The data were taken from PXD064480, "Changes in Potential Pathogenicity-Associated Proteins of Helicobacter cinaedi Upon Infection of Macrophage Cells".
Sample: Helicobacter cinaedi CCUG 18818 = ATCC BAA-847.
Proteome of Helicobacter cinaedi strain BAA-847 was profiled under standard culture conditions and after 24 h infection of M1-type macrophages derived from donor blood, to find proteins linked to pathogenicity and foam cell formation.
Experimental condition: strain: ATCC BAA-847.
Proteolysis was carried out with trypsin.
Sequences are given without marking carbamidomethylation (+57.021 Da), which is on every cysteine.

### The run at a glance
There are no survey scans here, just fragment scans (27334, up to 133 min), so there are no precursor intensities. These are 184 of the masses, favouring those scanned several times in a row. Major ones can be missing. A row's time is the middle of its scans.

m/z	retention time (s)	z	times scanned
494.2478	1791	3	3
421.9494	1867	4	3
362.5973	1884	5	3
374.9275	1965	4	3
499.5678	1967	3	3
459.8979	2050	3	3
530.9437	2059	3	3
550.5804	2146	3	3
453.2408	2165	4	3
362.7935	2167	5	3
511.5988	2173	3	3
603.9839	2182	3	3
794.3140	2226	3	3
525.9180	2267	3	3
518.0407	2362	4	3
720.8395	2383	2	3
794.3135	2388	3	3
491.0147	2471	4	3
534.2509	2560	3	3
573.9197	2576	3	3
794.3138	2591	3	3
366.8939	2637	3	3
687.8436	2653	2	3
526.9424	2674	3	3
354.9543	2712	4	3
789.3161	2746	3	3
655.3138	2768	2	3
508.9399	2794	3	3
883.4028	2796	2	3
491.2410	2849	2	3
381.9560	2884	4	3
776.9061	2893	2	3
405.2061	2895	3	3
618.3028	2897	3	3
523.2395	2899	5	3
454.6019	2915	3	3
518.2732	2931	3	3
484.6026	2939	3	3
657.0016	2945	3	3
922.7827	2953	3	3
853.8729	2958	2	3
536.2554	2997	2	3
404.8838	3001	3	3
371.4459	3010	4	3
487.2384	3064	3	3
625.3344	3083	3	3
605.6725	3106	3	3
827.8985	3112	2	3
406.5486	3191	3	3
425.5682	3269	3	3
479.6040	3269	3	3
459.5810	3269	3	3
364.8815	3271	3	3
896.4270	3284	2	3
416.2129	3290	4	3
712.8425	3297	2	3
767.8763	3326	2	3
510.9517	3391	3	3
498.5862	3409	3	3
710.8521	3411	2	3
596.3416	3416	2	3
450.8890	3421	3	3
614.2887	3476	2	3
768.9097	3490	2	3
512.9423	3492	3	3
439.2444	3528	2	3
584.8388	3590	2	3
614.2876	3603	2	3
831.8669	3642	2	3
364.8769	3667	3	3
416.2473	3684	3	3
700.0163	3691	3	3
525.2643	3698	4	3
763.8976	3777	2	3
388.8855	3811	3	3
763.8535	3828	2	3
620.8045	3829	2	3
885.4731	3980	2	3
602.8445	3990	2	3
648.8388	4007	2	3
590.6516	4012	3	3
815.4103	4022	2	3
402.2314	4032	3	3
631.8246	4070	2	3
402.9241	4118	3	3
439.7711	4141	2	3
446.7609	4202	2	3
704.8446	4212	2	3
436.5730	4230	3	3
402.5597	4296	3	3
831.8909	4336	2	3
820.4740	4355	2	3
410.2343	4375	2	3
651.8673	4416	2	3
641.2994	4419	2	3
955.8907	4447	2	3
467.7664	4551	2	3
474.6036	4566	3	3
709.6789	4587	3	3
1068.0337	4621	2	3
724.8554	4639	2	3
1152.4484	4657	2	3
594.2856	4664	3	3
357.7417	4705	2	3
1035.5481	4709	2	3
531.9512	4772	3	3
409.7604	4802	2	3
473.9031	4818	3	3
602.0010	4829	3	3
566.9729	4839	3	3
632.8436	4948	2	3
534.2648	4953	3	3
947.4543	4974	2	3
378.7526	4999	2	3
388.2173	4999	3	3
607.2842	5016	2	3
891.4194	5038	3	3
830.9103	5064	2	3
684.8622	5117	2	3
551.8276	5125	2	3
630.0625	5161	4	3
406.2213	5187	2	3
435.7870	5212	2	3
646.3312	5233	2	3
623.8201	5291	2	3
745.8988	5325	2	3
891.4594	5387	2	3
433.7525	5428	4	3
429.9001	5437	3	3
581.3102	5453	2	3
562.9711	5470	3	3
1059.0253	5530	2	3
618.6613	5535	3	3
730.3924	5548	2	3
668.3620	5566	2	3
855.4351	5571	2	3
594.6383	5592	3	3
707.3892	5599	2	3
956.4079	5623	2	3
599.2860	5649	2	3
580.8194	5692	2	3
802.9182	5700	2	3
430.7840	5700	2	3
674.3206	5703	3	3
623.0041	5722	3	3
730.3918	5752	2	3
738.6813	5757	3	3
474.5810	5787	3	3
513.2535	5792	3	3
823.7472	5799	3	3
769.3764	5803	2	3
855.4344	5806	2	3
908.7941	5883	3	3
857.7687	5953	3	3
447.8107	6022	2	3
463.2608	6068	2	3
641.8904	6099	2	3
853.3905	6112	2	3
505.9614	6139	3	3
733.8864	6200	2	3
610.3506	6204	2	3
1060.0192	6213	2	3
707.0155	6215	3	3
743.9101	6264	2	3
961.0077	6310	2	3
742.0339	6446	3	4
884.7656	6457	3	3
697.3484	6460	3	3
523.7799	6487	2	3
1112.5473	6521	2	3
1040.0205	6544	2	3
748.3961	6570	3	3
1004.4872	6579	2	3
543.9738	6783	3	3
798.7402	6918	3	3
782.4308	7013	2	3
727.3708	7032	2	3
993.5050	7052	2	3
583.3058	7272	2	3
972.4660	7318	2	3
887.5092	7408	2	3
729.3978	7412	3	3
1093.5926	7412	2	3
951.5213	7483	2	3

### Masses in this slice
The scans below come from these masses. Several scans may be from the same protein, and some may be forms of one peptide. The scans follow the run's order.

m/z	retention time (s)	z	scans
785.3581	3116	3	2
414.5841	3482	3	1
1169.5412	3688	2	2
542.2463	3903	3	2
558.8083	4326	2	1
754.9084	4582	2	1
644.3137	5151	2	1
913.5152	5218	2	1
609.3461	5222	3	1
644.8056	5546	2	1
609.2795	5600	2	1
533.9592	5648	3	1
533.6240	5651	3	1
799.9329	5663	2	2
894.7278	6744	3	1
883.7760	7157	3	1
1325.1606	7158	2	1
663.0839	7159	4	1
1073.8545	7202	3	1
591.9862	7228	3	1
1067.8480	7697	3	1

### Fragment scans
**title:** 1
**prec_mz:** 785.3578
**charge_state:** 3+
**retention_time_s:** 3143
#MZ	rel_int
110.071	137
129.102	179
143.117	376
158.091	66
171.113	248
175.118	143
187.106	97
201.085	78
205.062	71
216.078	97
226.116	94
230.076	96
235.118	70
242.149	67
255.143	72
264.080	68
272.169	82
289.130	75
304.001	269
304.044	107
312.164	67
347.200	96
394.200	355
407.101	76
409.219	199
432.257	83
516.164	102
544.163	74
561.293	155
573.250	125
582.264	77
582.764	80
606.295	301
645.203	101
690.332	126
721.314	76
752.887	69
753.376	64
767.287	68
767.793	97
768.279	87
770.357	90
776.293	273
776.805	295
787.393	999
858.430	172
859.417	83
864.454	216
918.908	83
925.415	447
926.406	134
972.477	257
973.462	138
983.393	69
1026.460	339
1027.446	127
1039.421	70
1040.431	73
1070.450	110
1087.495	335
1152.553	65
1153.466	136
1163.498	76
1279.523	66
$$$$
Peak annotations: nothing assigned
Peptide matches: no peptide assigned

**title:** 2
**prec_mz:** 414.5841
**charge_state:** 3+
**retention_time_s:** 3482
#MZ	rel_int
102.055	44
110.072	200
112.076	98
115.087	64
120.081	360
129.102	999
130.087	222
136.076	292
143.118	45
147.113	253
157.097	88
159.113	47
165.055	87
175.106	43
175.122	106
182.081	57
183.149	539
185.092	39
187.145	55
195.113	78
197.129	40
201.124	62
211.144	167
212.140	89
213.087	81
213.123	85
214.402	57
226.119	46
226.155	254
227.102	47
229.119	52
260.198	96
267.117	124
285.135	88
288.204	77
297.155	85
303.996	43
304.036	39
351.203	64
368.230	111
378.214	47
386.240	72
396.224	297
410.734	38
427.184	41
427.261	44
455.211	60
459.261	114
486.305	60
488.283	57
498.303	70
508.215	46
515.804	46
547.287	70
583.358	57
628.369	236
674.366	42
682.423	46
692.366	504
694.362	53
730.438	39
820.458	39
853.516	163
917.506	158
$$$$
Peak annotations: 147.113 is y1+ +K, 260.198 is y2+ +L, 692.366 is y6+, 820.458 is y7+ +K, 410.734 is y7++, 917.506 is y8+ +P, 459.261 is y8++, 515.804 is y9++ +L, 211.144 is b2+ +IP, 129.102 is y1-H2O+, 130.087 is y1-NH3+, 628.369 is y6-CH4SO+, 853.516 is y8-CH4SO+, 427.261 is y8-CH4SO++, 183.149 is a2+
Peptide matches:
* IPLPKPSM[Oxidation]TLK at M+1, 90%
Protein: M23/M37 family peptidase (HCBAA847_0072, A0AAI8QFW4)

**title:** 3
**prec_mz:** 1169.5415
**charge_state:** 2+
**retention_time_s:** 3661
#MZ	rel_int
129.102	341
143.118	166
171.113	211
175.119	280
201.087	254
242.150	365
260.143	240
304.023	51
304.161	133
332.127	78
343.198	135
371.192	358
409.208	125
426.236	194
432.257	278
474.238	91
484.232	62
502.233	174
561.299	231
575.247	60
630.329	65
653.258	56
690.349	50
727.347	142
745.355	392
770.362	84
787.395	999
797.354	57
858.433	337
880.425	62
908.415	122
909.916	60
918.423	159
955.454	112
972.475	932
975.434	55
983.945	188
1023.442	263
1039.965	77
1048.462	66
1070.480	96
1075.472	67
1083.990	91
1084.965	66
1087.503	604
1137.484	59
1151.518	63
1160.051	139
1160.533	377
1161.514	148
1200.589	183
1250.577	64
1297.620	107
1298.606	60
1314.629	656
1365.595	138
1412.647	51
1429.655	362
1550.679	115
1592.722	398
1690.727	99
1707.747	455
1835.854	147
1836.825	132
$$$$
Peak annotations: nothing assigned
Peptide matches: unknown

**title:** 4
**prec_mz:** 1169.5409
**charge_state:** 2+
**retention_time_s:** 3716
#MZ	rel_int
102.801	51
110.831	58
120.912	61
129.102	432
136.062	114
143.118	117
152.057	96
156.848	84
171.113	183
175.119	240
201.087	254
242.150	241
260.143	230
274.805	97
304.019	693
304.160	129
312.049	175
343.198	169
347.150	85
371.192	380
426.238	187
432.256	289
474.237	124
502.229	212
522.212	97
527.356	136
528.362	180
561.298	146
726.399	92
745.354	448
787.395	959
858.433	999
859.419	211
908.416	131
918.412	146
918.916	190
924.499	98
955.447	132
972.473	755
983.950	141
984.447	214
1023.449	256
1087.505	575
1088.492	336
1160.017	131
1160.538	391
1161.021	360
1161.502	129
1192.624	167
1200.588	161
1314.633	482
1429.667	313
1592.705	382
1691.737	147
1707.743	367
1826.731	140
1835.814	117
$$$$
Peak annotations: nothing assigned
Peptide matches: unknown

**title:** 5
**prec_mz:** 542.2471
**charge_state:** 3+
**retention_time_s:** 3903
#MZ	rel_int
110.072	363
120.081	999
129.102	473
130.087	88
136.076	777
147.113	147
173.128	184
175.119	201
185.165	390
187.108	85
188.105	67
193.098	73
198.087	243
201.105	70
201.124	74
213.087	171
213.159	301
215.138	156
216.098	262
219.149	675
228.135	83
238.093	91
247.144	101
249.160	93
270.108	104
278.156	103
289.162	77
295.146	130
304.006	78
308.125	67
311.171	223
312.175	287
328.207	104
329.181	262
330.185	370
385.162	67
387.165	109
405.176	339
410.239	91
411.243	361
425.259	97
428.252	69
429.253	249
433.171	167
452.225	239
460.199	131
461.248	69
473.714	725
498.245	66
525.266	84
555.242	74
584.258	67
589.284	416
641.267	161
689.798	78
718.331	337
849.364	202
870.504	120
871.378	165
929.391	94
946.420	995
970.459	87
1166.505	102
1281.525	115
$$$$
Peak annotations: 175.119 is y1+ +R, 289.162 is y2+ +N, 452.225 is y3+ +Y, 589.284 is y4+ +H, 295.146 is y4++, 718.331 is y5+ +E, 849.364 is y6+ +M, 946.420 is y7+ +P, 473.714 is y7++, 555.242 is y8++ +Y, 1166.505 is y9+ +G, 1281.525 is y10+ +N[Deamidated], 641.267 is y10++, 689.798 is y11++ +P, 460.199 is y11+++, 247.144 is b2+ +FV, 929.391 is y7-NH3+, 219.149 is a2+, 213.087 is int PN[Deamidated], 270.108 is int PN[Deamidated]G, 433.171 is int PN[Deamidated]GY, 110.072 is Imm-H, 120.081 is Imm-F, 136.076 is Imm-Y
Peptide matches:
* FVPN[Deamidated]GYPMEHYNR, 90%
Protein: Peptidase, M23 family (HCCG_02099, A0ABN0BDK2)

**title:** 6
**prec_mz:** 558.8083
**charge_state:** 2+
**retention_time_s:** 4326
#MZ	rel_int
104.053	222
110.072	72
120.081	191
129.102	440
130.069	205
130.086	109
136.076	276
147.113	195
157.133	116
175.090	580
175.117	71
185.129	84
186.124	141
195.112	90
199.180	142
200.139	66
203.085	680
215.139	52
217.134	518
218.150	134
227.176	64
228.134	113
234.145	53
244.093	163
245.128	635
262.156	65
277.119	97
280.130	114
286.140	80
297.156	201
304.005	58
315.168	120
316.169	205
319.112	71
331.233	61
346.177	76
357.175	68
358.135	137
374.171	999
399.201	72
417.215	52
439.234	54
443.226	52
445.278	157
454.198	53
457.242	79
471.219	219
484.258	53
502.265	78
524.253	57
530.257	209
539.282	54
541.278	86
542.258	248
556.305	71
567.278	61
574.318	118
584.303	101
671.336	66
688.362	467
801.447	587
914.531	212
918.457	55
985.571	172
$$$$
Peak annotations: 147.113 is y1+ +K, 218.150 is y2+ +A, 331.233 is y3+ +I, 445.278 is y4+ +N, 574.318 is y5+ +E, 688.362 is y6+ +N, 801.447 is y7+ +L, 914.531 is y8+ +I, 985.571 is y9+ +A, 203.085 is b2+ +MA, 316.169 is b3+ +I, 129.102 is y1-H2O+, 130.086 is y1-NH3+, 200.139 is y2-H2O+, 556.305 is y5-H2O+, 671.336 is y6-NH3+, 175.090 is a2+, 357.175 is int LNE, 358.135 is int NEN, 471.219 is int LNEN, 104.053 is Imm-M
Peptide matches:
* MAILNENIAK, 99%
Protein: Peptidase, M23 family (HCCG_02099, A0ABN0BDK2)

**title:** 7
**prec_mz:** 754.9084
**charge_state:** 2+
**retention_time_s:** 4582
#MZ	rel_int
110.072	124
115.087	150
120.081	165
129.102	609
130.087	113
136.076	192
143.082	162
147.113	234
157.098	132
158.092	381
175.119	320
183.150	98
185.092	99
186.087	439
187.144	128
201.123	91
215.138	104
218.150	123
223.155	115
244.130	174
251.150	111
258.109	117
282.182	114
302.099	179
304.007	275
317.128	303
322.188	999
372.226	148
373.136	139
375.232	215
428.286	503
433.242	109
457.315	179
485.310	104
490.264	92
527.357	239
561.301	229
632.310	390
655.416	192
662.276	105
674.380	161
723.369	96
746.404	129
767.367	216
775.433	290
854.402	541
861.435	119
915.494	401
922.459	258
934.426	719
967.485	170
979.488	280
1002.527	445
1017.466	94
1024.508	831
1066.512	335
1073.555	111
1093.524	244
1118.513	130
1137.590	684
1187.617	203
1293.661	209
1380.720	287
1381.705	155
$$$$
Peak annotations: 175.119 is y1+ +R, 322.188 is y2+ +F, 767.367 is y7+, 854.402 is y8+ +S, 967.485 is y9+ +I, 1024.508 is y10+ +G, 1137.590 is y11+ +L, 1293.661 is y13+ +GV, 1380.720 is y14+ +S, 372.226 is b4+, 485.310 is b5+ +L, 655.416 is b7+ +GI, 1187.617 is b13+, 158.092 is y1-NH3+, 457.315 is a5+, 746.404 is prec-NH3++, 244.130 is int SGV, 120.081 is Imm-F
Peptide matches:
* KSGVLGISGVSSDFR, 99%
Protein: Acetate kinase (ackA, A0AAI8MPH9)
Probable second peptide in the scan: AADDASGM[Oxidation]TIADSLR (2+, m/z 755.35): 143.082 is b2+, 258.109 is b3+, 373.136 is b4+, 375.232 is y3+, 490.264 is y4+, 561.301 is y5+, 674.380 is y6+, 775.433 is y7+, 979.488 is y9+

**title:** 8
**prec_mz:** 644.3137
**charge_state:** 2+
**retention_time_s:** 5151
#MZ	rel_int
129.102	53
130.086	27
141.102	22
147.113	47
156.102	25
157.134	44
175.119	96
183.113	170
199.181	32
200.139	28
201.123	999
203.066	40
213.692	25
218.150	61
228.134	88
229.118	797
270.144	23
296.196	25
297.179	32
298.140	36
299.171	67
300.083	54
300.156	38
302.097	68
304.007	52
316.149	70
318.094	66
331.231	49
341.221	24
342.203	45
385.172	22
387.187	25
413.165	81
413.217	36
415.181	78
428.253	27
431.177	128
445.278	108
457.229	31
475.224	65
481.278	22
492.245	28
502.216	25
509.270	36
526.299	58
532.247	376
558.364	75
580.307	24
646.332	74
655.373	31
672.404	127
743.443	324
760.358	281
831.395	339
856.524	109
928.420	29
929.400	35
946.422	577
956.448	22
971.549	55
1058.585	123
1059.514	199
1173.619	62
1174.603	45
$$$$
Peak annotations: 175.119 is y1+ +R, 475.224 is y4+ +GNE, 532.247 is y5+ +G, 760.358 is y7+ +DL, 831.395 is y8+ +A, 946.422 is y9+ +D, 1059.514 is y10+ +L, 229.118 is b2+ +DL, 342.203 is b3+ +L, 457.229 is b4+ +D, 928.420 is y9-H2O+, 929.400 is y9-NH3+, 201.123 is a2+, 228.134 is int LGG, 300.156 is int LDA, 302.097 is int DAD, 415.181 is int LDAD
Peptide matches:
* DLLDADLGGNER, 99%
Protein: Acetate kinase (ackA, A0AAI8MPH9)
Probable second peptide in the scan: LDSDIANLNLAK (2+, m/z 643.85): 147.113 is y1+, 218.150 is y2+, 316.149 is b3+, 331.231 is y3+, 431.177 is b4+, 445.278 is y4+, 558.364 is y5+, 672.404 is y6+, 743.443 is y7+, 856.524 is y8+, 971.549 is y9+, 1058.585 is y10+, 1173.619 is y11+

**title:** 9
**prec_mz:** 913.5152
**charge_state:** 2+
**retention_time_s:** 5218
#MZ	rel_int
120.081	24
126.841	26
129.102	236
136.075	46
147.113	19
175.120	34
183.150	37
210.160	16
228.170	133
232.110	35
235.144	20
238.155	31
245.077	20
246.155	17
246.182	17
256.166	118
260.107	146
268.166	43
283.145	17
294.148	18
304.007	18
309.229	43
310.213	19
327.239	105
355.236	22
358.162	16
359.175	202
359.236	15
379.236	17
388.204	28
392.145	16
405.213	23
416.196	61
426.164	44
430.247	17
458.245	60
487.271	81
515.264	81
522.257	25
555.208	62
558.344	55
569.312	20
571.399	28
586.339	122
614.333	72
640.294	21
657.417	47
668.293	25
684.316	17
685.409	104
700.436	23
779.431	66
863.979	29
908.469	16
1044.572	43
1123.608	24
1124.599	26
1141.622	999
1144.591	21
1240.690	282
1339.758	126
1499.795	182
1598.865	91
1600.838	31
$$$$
Peak annotations: 175.120 is y1+ +R, 246.155 is y2+ +A, 359.236 is y3+ +I, 571.399 is y5+ +LV, 700.436 is y6+ +E, 1044.572 is y9+ +TNE, 1141.622 is y10+ +P, 1240.690 is y11+ +V, 1339.758 is y12+ +V, 1499.795 is y13+ +C, 1598.865 is y14+ +V, 863.979 is y15++ +K, 228.170 is b2+ +VK, 327.239 is b3+ +V, 487.271 is b4+ +C, 586.339 is b5+ +V, 685.409 is b6+ +V, 1123.608 is y10-H2O+, 1124.599 is y10-NH3+, 210.160 is b2-H2O+, 309.229 is b3-H2O+, 310.213 is b3-NH3+, 569.312 is b5-NH3+, 558.344 is a5+, 232.110 is int VC-CO, 260.107 is int VC, 359.175 is int VCV, 388.204 is int KVC, 458.245 is int VCVV, 684.316 is int PTNEEL
Peptide matches:
* VKVCVVPTNEELVIAR, 99%
Protein: Acetate kinase (ackA, A0AAI8MPH9)

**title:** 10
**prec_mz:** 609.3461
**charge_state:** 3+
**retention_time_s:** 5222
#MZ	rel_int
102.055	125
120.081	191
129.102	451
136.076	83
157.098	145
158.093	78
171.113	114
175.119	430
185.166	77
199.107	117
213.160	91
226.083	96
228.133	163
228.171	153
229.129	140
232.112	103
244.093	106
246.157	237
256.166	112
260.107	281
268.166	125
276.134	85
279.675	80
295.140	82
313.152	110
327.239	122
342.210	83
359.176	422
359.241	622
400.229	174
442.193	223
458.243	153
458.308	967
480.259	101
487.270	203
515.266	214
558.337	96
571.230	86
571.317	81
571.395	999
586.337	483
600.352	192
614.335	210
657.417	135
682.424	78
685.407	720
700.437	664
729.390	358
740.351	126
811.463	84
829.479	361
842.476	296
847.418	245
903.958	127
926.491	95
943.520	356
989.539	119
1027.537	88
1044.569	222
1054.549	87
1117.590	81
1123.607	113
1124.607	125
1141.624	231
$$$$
The same neutral mass as scan 9, in a different charge state and at about the same time. Recurring here: that scan's b6+, y1+, y2+, y3+, y5+, y6+, y9+ and y10+.
Peak annotations: 175.119 is y1+ +R, 246.157 is y2+ +A, 359.241 is y3+ +I, 458.308 is y4+ +V, 571.395 is y5+ +L, 700.437 is y6+ +E, 829.479 is y7+ +E, 943.520 is y8+ +N, 1044.569 is y9+ +T, 1141.624 is y10+ +P, 571.317 is y10++, 228.171 is b2+ +VK, 327.239 is b3+ +V, 487.270 is b4+ +C, 586.337 is b5+ +V, 685.407 is b6+ +V, 158.093 is y1-NH3+, 229.129 is y2-NH3+, 342.210 is y3-NH3+, 682.424 is y6-H2O+, 811.463 is y7-H2O+, 926.491 is y8-NH3+, 1027.537 is y9-NH3+, 1123.607 is y10-H2O+, 657.417 is a6+, 171.113 is int PT-CO, 185.166 is int LV-CO, 199.107 is int PT, 213.160 is int LV, 226.083 is int NE-H2O, 232.112 is int VC-CO, 244.093 is int NE, 260.107 is int VC, 295.140 is int PTN-H2O, 313.152 is int PTN, 359.176 is int VCV, 442.193 is int PTNE, 458.243 is int VCVV, 102.055 is Imm-E, 1124.607 is y10-H2O+ iso1
Peptide matches:
* VKVCVVPTNEELVIAR, 98%
Protein: Acetate kinase (ackA, A0AAI8MPH9)

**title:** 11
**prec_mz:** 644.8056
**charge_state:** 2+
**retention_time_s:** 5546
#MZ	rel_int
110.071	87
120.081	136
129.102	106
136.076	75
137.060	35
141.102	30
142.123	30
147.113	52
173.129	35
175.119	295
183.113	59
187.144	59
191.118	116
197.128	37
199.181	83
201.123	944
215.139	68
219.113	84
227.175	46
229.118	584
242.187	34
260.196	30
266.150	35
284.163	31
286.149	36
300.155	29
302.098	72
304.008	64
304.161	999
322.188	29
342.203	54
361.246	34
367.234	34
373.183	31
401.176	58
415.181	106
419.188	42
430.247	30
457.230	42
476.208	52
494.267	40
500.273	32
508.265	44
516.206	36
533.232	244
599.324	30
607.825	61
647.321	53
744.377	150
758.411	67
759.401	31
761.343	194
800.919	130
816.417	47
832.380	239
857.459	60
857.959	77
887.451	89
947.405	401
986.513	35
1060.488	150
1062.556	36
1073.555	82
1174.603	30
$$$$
Relative to scan 8, the neutral mass is about 0.98 Da heavier. Shared peaks include that scan's b2+, b3+, b4+ and y1+. Shifted by that mass: that scan's y4+ to 476.208, y5+ to 533.232, y7+ to 761.343, y8+ to 832.380, y9+ to 947.405.
Peak annotations: 175.119 is y1+ +R, 304.161 is y2+ +E, 419.188 is y3+ +N[Deamidated], 476.208 is y4+ +G, 533.232 is y5+ +G, 761.343 is y7+ +DL, 832.380 is y8+ +A, 947.405 is y9+ +D, 1060.488 is y10+ +L, 229.118 is b2+ +DL, 342.203 is b3+ +L, 457.230 is b4+ +D, 286.149 is y2-H2O+, 401.176 is y3-H2O+, 516.206 is y5-NH3+, 201.123 is a2+, 199.181 is int LL-CO, 227.175 is int LL, 300.155 is int LDA, 302.098 is int DAD, 415.181 is int LDAD
Peptide matches:
* DLLDADLGGN[Deamidated]ER, 99%
Protein: Acetate kinase (ackA, A0AAI8MPH9)

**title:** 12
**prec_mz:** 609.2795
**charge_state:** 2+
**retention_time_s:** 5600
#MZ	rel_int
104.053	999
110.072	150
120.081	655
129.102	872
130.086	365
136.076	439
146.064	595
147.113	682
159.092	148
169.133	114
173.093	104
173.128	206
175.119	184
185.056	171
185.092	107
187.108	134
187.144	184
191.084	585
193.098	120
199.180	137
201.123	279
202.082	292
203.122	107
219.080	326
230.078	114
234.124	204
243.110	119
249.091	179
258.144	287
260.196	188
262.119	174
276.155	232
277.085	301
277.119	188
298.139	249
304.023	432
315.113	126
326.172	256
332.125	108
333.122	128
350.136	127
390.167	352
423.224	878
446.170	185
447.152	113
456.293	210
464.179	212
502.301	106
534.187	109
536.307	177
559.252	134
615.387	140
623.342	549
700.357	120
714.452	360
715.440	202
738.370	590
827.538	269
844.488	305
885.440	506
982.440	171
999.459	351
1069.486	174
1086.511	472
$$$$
Peak annotations: 147.113 is y1+ +K, 276.155 is y2+ +E, 423.224 is y3+ +F, 536.307 is y4+ +I, 623.342 is y5+ +S, 738.370 is y6+ +D, 885.440 is y7+ +F, 1086.511 is y9+ +SN, 219.080 is b2+ +MS, 333.122 is b3+ +N, 129.102 is y1-H2O+, 130.086 is y1-NH3+, 258.144 is y2-H2O+, 1069.486 is y9-NH3+, 315.113 is b3-H2O+, 191.084 is a2+, 173.128 is int SI-CO, 201.123 is int SI, 202.082 is int SN, 234.124 is int NF-CO, 262.119 is int NF, 277.119 is int FE, 332.125 is int FDS-H2O, 350.136 is int FDS, 464.179 is int SNFD, 104.053 is Imm-M, 120.081 is Imm-F
Peptide matches:
* MSNFDSIFEK, 99%
Protein: Peptidase, M23 family (HCCG_02099, A0ABN0BDK2)

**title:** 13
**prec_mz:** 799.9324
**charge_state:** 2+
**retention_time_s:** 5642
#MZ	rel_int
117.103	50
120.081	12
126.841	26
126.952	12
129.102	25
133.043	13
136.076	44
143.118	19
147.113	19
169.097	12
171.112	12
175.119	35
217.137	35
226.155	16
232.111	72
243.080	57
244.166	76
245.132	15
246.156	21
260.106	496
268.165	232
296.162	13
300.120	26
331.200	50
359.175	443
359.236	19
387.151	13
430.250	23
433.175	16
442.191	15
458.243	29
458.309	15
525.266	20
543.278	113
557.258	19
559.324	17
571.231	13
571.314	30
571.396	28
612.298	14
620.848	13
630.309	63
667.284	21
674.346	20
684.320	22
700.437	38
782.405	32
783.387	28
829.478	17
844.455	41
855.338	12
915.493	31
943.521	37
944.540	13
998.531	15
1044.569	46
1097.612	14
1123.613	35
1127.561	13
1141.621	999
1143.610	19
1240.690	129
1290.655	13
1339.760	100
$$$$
Compared with scan 9, this peptide measures about 227.17 Da lighter. The peaks in common include scan 9's y2+, y3+, y5+, y6+, y9+, y10+, y11+ and y12+. Moved by the same mass: that scan's b4+ to 260.106 (b2+ here), b5+ to 359.175 (b3+ here), b6+ to 458.243 (b4+ here).
Peak annotations: 175.119 is y1+ +R, 246.156 is y2+ +A, 359.236 is y3+ +I, 458.309 is y4+ +V, 571.396 is y5+ +L, 700.437 is y6+ +E, 829.478 is y7+ +E, 943.521 is y8+ +N, 1044.569 is y9+ +T, 1141.621 is y10+ +P, 571.314 is y10++, 1240.690 is y11+ +V, 620.848 is y11++, 1339.760 is y12+ +V, 260.106 is b2+ +VC, 359.175 is b3+ +V, 458.243 is b4+ +V, 1123.613 is y10-H2O+, 232.111 is a2+, 430.250 is a4+, 442.191 is int PTNE, 684.320 is int PTNEEL, 133.043 is Imm-C(cam)
Peptide matches:
* VCVVPTNEELVIAR, 99%
Protein: Acetate kinase (ackA, A0AAI8MPH9)

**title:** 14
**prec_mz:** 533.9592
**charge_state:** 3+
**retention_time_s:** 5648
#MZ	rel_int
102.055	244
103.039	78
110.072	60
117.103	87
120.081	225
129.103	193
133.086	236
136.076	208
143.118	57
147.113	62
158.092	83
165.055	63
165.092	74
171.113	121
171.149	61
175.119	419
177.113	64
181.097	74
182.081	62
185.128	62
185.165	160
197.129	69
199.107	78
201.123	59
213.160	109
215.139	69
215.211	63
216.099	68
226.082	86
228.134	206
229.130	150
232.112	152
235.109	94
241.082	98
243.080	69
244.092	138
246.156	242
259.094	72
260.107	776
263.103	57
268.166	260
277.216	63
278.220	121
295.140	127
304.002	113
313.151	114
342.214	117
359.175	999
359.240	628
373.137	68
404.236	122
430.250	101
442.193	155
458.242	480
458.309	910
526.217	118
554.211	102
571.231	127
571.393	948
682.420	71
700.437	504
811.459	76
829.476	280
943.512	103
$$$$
Peak annotations: 175.119 is y1+ +R, 246.156 is y2+ +A, 359.240 is y3+ +I, 458.309 is y4+ +V, 571.393 is y5+ +L, 700.437 is y6+ +E, 829.476 is y7+ +E, 943.512 is y8+ +N, 260.107 is b2+ +VC, 359.175 is b3+ +V, 458.242 is b4+ +V, 158.092 is y1-NH3+, 229.130 is y2-NH3+, 342.214 is y3-NH3+, 682.420 is y6-H2O+, 232.112 is a2+, 430.250 is a4+, 171.113 is int PT-CO, 181.097 is int PT-H2O, 185.128 is int IA, 185.165 is int LV-CO, 197.129 is int VP, 199.107 is int PT, 213.160 is int LV, 216.099 is int TN, 226.082 is int NE-H2O, 241.082 is int EE-H2O, 244.092 is int NE, 259.094 is int EE, 295.140 is int PTN-H2O, 313.151 is int PTN, 373.137 is int NEE, 442.193 is int PTNE, 102.055 is Imm-E
Peptide matches:
* VCVVPTNEELVIAR at M+1, 99%
Protein: Acetate kinase (ackA, A0AAI8MPH9)

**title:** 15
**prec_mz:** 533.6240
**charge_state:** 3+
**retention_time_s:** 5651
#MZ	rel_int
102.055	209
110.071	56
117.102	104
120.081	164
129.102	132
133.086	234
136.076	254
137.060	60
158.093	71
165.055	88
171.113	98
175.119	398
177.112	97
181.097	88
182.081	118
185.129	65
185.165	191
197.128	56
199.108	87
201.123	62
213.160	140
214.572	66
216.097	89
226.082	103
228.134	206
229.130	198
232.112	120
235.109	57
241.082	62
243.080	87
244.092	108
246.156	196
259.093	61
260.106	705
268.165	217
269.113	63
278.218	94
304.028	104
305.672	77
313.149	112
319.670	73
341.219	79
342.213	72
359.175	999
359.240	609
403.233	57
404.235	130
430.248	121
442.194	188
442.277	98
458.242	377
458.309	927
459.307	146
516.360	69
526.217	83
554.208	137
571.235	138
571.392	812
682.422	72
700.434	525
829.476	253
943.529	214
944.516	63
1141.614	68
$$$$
Same neutral mass as scan 13, at another charge and at about the same time. The peaks in common include that scan's y1+, y2+, y3+, y4+, y5+, y6+, y7+ and y10+.
Peak annotations: 175.119 is y1+ +R, 246.156 is y2+ +A, 359.240 is y3+ +I, 458.309 is y4+ +V, 571.392 is y5+ +L, 700.434 is y6+ +E, 829.476 is y7+ +E, 1141.614 is y10+ +PTN, 260.106 is b2+ +VC, 359.175 is b3+ +V, 458.242 is b4+ +V, 158.093 is y1-NH3+, 229.130 is y2-NH3+, 342.213 is y3-NH3+, 682.422 is y6-H2O+, 232.112 is a2+, 430.248 is a4+, 171.113 is int PT-CO, 181.097 is int PT-H2O, 185.129 is int IA, 185.165 is int LV-CO, 197.128 is int VP, 199.108 is int PT, 213.160 is int LV, 216.097 is int TN, 226.082 is int NE-H2O, 241.082 is int EE-H2O, 244.092 is int NE, 259.093 is int EE, 313.149 is int PTN, 442.194 is int PTNE, 571.235 is int PTNEE, 102.055 is Imm-E
Peptide matches:
* VCVVPTNEELVIAR, 99%
Protein: Acetate kinase (ackA, A0AAI8MPH9)

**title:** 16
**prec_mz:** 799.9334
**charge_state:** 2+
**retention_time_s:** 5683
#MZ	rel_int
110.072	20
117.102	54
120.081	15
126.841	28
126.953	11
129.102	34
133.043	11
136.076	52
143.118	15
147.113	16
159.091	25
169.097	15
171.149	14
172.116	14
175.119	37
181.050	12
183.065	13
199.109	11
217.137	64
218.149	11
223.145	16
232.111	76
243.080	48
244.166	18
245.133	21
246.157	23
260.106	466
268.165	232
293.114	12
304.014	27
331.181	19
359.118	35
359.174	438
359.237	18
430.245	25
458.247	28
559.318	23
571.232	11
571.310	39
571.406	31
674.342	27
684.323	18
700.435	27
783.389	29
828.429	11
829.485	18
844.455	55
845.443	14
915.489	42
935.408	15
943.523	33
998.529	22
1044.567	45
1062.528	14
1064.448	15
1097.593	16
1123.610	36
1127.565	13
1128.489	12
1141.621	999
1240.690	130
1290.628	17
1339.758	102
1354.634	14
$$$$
The same precursor as scan 13. The peaks in common include that scan's y6+, y7+, y8+, y9+, y10+, y10++, y11+ and y12+.
Peak annotations: 175.119 is y1+ +R, 246.157 is y2+ +A, 359.237 is y3+ +I, 700.435 is y6+ +ELV, 829.485 is y7+ +E, 943.523 is y8+ +N, 1044.567 is y9+ +T, 1141.621 is y10+ +P, 571.310 is y10++, 1240.690 is y11+ +V, 1339.758 is y12+ +V, 260.106 is b2+ +VC, 359.174 is b3+ +V, 458.247 is b4+ +V, 1123.610 is y10-H2O+, 232.111 is a2+, 331.181 is a3+, 430.245 is a4+, 199.109 is int PT, 571.232 is int PTNEE, 684.323 is int PTNEEL, 133.043 is Imm-C(cam)
Peptide matches:
* VCVVPTNEELVIAR, 99%
Protein: Acetate kinase (ackA, A0AAI8MPH9)

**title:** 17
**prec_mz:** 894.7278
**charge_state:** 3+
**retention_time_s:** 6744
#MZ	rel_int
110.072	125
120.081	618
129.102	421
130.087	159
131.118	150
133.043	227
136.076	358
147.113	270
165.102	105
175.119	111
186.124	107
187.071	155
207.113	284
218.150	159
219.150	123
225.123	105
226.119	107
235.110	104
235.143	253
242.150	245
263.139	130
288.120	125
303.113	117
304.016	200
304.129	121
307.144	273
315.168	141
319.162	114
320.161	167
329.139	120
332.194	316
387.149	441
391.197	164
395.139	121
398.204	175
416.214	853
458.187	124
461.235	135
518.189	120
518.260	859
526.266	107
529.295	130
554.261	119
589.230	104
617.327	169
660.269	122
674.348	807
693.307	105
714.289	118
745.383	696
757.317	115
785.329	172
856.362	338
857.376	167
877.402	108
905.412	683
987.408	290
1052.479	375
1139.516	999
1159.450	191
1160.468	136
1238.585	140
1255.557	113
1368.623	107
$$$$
Peak annotations: 147.113 is y1+ +K, 218.150 is y2+ +A, 332.194 is y3+ +N, 461.235 is y4+ +E, 518.260 is y5+ +G, 617.327 is y6+ +V, 674.348 is y7+ +G, 745.383 is y8+ +A, 905.412 is y9+ +C, 1052.479 is y10+ +F, 1139.516 is y11+ +S, 1238.585 is y12+ +V, 263.139 is b2+ +YV, 320.161 is b3+ +G, 391.197 is b4+ +A, 554.261 is b5+ +Y, 714.289 is b6+ +C, 785.329 is b7+ +A, 856.362 is b8+ +A, 987.408 is b9+ +M, 1159.450 is b11+ +N[Deamidated]G, 129.102 is y1-H2O+, 130.087 is y1-NH3+, 315.168 is y3-NH3+, 235.143 is a2+, 526.266 is a5+, 187.071 is int DA, 207.113 is int AY-CO, 235.110 is int AY, 303.113 is int CAA, 387.149 is int N[Deamidated]GVD, 395.139 is int AYC, 120.081 is Imm-F, 133.043 is Imm-C(cam), 136.076 is Imm-Y
Peptide matches:
* YVGAYCAAMN[Deamidated]GVDAVSFCAGVGENAK, 95%
Protein: Acetate kinase (ackA, A0AAI8MPH9)

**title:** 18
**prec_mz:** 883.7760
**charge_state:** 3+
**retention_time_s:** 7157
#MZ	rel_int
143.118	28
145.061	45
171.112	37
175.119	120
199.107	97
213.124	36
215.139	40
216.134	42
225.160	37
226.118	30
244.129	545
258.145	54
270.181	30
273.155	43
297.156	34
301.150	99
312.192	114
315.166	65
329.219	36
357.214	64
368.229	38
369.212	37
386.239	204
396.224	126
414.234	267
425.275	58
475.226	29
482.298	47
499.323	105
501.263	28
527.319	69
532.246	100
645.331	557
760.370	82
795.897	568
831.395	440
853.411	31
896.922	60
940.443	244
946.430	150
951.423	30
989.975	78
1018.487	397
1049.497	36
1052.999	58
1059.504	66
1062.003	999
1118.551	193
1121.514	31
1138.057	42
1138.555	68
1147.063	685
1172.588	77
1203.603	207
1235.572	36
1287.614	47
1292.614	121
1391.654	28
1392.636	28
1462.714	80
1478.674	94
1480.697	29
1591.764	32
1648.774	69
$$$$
Compared with scan 8, the neutral mass is about 1361.69 Da heavier. The peaks in common include scan 8's y1+, y4+, y5+, y8+, y9+ and y10+.
Peak annotations: 175.119 is y1+ +R, 475.226 is y4+ +GNE, 532.246 is y5+ +G, 645.331 is y6+ +L, 831.395 is y8+ +AD, 946.430 is y9+ +D, 1059.504 is y10+ +L, 1172.588 is y11+ +L, 1287.614 is y12+ +D, 853.411 is y15++ +DFR, 896.922 is y16++ +S, 940.443 is y17++ +S, 989.975 is y18++ +V, 1018.487 is y19++ +G, 1062.003 is y20++ +S, 1118.551 is y21++ +I, 1147.063 is y22++ +G, 1203.603 is y23++ +L, 145.061 is b2+ +SG, 244.129 is b3+ +V, 357.214 is b4+ +L, 414.234 is b5+ +G, 527.319 is b6+ +I, 1052.999 is y20-H2O++, 1138.057 is y22-H2O++, 226.118 is b3-H2O+, 396.224 is b5-H2O+, 216.134 is a3+, 329.219 is a4+, 386.239 is a5+, 499.323 is a6+, 143.118 is int LG-CO, 171.112 is int LG, 258.145 is int GIS, 270.181 is int GVL, 315.166 is int GISG, 1138.555 is y22-H2O++ iso1
Peptide matches:
* SGVLGISGVSSDFRDLLDADLGGNER, 99%
Protein: Acetate kinase (ackA, A0AAI8MPH9)

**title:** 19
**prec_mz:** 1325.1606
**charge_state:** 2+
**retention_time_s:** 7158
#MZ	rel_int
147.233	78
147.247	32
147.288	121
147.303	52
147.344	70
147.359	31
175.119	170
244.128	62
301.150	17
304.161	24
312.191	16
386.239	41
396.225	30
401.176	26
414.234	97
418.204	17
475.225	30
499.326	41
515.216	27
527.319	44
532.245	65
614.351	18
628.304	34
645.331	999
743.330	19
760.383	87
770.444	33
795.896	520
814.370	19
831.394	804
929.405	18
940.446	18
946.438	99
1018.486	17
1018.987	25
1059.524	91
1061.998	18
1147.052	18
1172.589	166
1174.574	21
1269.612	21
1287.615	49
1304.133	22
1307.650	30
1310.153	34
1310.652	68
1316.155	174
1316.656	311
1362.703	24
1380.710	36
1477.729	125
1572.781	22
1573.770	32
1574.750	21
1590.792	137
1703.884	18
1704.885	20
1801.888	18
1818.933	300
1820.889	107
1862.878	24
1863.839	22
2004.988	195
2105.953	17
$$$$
Same neutral mass as scan 18, at another charge and at about the same time. Shared peaks include that scan's y6+, y8+, y11+, y12+, y17++, y19++, y20++ and y22++.
Peak annotations: 175.119 is y1+ +R, 304.161 is y2+ +E, 418.204 is y3+ +N, 475.225 is y4+ +G, 532.245 is y5+ +G, 645.331 is y6+ +L, 831.394 is y8+ +AD, 1172.589 is y11+ +LLD, 1287.615 is y12+ +D, 940.446 is y17++, 1018.486 is y19++ +GV, 1061.998 is y20++ +S, 1147.052 is y22++ +GI, 244.128 is b3+ +SGV, 414.234 is b5+ +LG, 527.319 is b6+ +I, 614.351 is b7+ +S, 770.444 is b9+ +GV, 1059.524 is b12+ +SSD, 1362.703 is b14+ +FR, 1477.729 is b15+ +D, 1590.792 is b16+ +L, 1703.884 is b17+ +L, 1818.933 is b18+ +D, 2004.988 is b20+ +AD, 401.176 is y3-NH3+, 515.216 is y5-NH3+, 628.304 is y6-NH3+, 743.330 is y7-NH3+, 814.370 is y8-NH3+, 929.405 is y9-NH3+, 1269.612 is y12-H2O+, 2105.953 is y20-NH3+, 396.225 is b5-H2O+, 1572.781 is b16-H2O+, 1573.770 is b16-NH3+, 1801.888 is b18-NH3+, 386.239 is a5+, 499.326 is a6+, 1316.155 is prec-H2O++, 1316.656 is prec-NH3++, 1018.987 is y19++ iso1, 1704.885 is b17+ iso1
Peptide matches:
* SGVLGISGVSSDFRDLLDADLGGNER, 99%
Protein: Acetate kinase (ackA, A0AAI8MPH9)

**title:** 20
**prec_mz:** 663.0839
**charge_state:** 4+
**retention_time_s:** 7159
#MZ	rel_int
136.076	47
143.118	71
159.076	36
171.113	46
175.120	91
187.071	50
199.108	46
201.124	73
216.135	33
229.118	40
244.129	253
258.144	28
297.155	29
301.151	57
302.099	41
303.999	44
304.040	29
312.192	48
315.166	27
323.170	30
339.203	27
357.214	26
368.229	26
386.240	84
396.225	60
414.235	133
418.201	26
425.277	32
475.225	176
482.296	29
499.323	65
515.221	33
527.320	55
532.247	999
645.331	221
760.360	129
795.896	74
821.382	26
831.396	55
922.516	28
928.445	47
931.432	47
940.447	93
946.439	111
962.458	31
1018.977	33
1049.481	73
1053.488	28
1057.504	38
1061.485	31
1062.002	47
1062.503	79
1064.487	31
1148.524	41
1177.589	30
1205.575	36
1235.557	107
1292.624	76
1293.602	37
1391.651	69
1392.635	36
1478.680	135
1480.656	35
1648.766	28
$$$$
Same neutral mass as scan 19, at another charge and at about the same time. Recurring here: that scan's y1+, y3+, y4+, y5+, y6+, y8+, y17++ and y20++.
Peak annotations: 175.120 is y1+ +R, 418.201 is y3+ +NE, 475.225 is y4+ +G, 532.247 is y5+ +G, 645.331 is y6+ +L, 323.170 is y6++, 760.360 is y7+ +D, 831.396 is y8+ +A, 940.447 is y17++, 1062.002 is y20++ +SGV, 244.129 is b3+ +SGV, 357.214 is b4+ +L, 414.235 is b5+ +G, 527.320 is b6+ +I, 515.221 is y5-NH3+, 931.432 is y17-H2O++, 1053.488 is y20-NH3++, 339.203 is b4-H2O+, 396.225 is b5-H2O+, 216.135 is a3+, 386.240 is a5+, 499.323 is a6+, 143.118 is int LG-CO, 159.076 is int DA-CO, 171.113 is int LG, 187.071 is int DA, 201.124 is int IS, 229.118 is int DL, 258.144 is int GIS, 302.099 is int DAD, 315.166 is int GISG, 1062.503 is y20++ iso1
Peptide matches:
* SGVLGISGVSSDFRDLLDADLGGNER, 99%
Protein: Acetate kinase (ackA, A0AAI8MPH9)

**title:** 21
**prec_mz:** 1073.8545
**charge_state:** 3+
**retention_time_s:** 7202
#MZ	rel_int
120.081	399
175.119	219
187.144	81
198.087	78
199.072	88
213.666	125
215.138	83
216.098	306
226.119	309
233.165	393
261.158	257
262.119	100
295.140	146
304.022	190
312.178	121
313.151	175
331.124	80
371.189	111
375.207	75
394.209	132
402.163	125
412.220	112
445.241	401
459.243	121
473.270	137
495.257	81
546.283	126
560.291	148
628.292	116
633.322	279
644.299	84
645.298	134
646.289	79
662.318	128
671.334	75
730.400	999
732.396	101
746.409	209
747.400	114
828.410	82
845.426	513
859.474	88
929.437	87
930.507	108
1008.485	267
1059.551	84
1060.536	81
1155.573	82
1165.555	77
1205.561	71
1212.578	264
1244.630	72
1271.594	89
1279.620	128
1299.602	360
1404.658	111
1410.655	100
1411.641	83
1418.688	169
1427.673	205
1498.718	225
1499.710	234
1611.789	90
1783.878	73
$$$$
Peak annotations: 445.241 is y4+, 546.283 is y5+ +T, 633.322 is y6+ +S, 746.409 is y7+ +I, 859.474 is y8+ +I, 930.507 is y9+ +A, 1059.551 is y10+ +E, 1244.630 is y12+ +GQ, 1404.658 is y13+ +C, 371.189 is b3+ +QLE, 1499.710 is y14-H2O+, 671.334 is b6-NH3+, 120.081 is Imm-F
Peptide matches:
* QLEFLGVELDEEANNICGQEAIISTPNSK at M+1, 55%
* QLEFLGVELDEEANN[Deamidated]ICGQEAIISTPNSK, 20%
* QLEFLGVELDEEAN[Deamidated]NICGQEAIISTPNSK, 15%
Either deamidation, or the instrument picked a heavier isotope.
Protein: Acetate kinase (ackA, A0AAI8MPH9)

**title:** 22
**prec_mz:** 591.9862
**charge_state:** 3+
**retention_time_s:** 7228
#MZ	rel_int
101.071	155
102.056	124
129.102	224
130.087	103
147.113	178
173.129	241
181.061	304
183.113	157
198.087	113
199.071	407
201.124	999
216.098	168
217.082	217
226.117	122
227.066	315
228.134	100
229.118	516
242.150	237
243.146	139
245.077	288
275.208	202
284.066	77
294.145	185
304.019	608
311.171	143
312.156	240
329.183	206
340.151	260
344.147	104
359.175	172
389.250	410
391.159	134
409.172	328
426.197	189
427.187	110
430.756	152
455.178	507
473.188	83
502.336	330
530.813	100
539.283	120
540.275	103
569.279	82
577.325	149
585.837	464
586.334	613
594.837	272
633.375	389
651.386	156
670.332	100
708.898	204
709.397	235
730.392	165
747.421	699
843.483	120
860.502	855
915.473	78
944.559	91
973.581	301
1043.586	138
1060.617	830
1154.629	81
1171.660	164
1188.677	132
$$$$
Peak annotations: 147.113 is y1+ +K, 275.208 is y2+ +K, 389.250 is y3+ +N, 502.336 is y4+ +L, 633.375 is y5+ +M, 747.421 is y6+ +N, 860.502 is y7+ +L, 430.756 is y7++, 973.581 is y8+ +I, 1060.617 is y9+ +S, 530.813 is y9++, 1188.677 is y10+ +Q, 594.837 is y10++, 651.386 is y11++ +I, 708.898 is y12++ +D, 245.077 is b2+ +ED, 473.188 is b4+ +LD, 129.102 is y1-H2O+, 130.087 is y1-NH3+, 730.392 is y6-NH3+, 843.483 is y7-NH3+, 1043.586 is y9-NH3+, 1171.660 is y10-NH3+, 585.837 is y10-H2O++, 586.334 is y10-NH3++, 227.066 is b2-H2O+, 340.151 is b3-H2O+, 455.178 is b4-H2O+, 102.056 is a1+, 217.082 is a2+, 173.129 is int SI-CO, 183.113 is int SI-H2O, 198.087 is int QS-H2O, 201.124 is int SI, 216.098 is int QS, 228.134 is int LN, 229.118 is int DL, 242.150 is int IQ, 243.146 is int NK, 311.171 is int IQS-H2O, 329.183 is int IQS, 344.147 is int DLD, 359.175 is int LNM, 101.071 is Imm-Q, 709.397 is y12++ iso1
Peptide matches:
* EDLDIQSILNMLNKK, 99%
Protein: Acetate kinase (ackA, A0AAI8MPH9)

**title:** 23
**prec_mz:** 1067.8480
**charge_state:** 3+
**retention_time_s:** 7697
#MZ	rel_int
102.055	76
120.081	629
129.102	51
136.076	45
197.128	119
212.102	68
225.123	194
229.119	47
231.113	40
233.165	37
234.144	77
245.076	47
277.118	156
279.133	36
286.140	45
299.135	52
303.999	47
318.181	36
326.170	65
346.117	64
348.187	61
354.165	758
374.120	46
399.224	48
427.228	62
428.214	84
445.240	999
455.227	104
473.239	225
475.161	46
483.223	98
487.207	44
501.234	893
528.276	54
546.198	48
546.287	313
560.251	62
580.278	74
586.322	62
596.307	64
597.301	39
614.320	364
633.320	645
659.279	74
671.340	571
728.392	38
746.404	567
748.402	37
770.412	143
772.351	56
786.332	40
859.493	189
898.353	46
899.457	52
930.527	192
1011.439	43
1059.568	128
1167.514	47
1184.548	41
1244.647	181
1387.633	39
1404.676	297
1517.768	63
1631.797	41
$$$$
Peak annotations: 234.144 is y2+ +SK, 348.187 is y3+ +N, 445.240 is y4+ +P, 546.287 is y5+ +T, 633.320 is y6+ +S, 746.404 is y7+ +I, 859.493 is y8+ +I, 930.527 is y9+ +A, 1059.568 is y10+ +E, 1244.647 is y12+ +GQ, 1404.676 is y13+ +C, 1517.768 is y14+ +I, 1631.797 is y15+ +N, 225.123 is b2+ +[Gln->pyro-Glu]-QL, 354.165 is b3+ +E, 501.234 is b4+ +F, 614.320 is b5+ +L, 671.340 is b6+ +G, 770.412 is b7+ +V, 899.457 is b8+ +E, 129.102 is y1-H2O+, 427.228 is y4-H2O+, 428.214 is y4-NH3+, 528.276 is y5-H2O+, 728.392 is y7-H2O+, 483.223 is b4-H2O+, 596.307 is b5-H2O+, 197.128 is a2+, 326.170 is a3+, 473.239 is a4+, 586.322 is a5+, 212.102 is int PN, 229.119 is int VE, 245.076 is int DE, 277.118 is int EF, 286.140 is int GVE, 299.135 is int PNS, 318.181 is int FLG, 346.117 is int CGQ, 374.120 is int DEE, 399.224 is int LGVE, 475.161 is int CGQE, 487.207 is int ELDE, 102.055 is Imm-E, 120.081 is Imm-F
Peptide matches:
* [Gln->pyro-Glu]-QLEFLGVELDEEANNICGQEAIISTPNSK, 99%
Protein: Acetate kinase (ackA, A0AAI8MPH9)

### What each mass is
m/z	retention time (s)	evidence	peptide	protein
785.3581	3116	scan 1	not assigned	-
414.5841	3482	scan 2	IPLPKPSM[Oxidation]TLK at M+1	M23/M37 family peptidase (A0AAI8QFW4)
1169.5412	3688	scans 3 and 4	not assigned	-
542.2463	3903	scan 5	FVPN[Deamidated]GYPMEHYNR	Peptidase, M23 family (A0ABN0BDK2)
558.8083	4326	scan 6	MAILNENIAK	Peptidase, M23 family (A0ABN0BDK2)
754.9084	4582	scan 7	KSGVLGISGVSSDFR	ackA
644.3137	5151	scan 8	DLLDADLGGNER	ackA
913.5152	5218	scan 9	VKVCVVPTNEELVIAR	ackA
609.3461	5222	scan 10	VKVCVVPTNEELVIAR	ackA
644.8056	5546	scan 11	DLLDADLGGN[Deamidated]ER	ackA
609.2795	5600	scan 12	MSNFDSIFEK	Peptidase, M23 family (A0ABN0BDK2)
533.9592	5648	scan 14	VCVVPTNEELVIAR at M+1	ackA
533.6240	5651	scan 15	VCVVPTNEELVIAR	ackA
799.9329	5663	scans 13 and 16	VCVVPTNEELVIAR	ackA
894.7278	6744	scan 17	YVGAYCAAMN[Deamidated]GVDAVSFCAGVGENAK	ackA
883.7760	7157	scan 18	SGVLGISGVSSDFRDLLDADLGGNER	ackA
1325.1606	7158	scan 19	SGVLGISGVSSDFRDLLDADLGGNER	ackA
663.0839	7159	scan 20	SGVLGISGVSSDFRDLLDADLGGNER	ackA
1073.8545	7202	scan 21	QLEFLGVELDEEANNICGQEAIISTPNSK at M+1 (uncertain)	ackA
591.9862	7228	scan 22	EDLDIQSILNMLNKK	ackA
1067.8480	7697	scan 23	[Gln->pyro-Glu]-QLEFLGVELDEEANNICGQEAIISTPNSK	ackA

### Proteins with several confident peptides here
- Scans 5, 6 and 12: 3 peptides of Peptidase, M23 family (HCCG_02099, A0ABN0BDK2). These scans cover residues 59-68, 139-151 and 272-281 of its 299 residues.
- Scans 7, 8, 9, 10, 11, 13, 14, 15, 16, 17, 18, 19, 20, 21, 22 and 23: 8 peptides of Acetate kinase (ackA, A0AAI8MPH9). These scans cover residues 257-297, 312-337 and 346-390 of its 401 residues.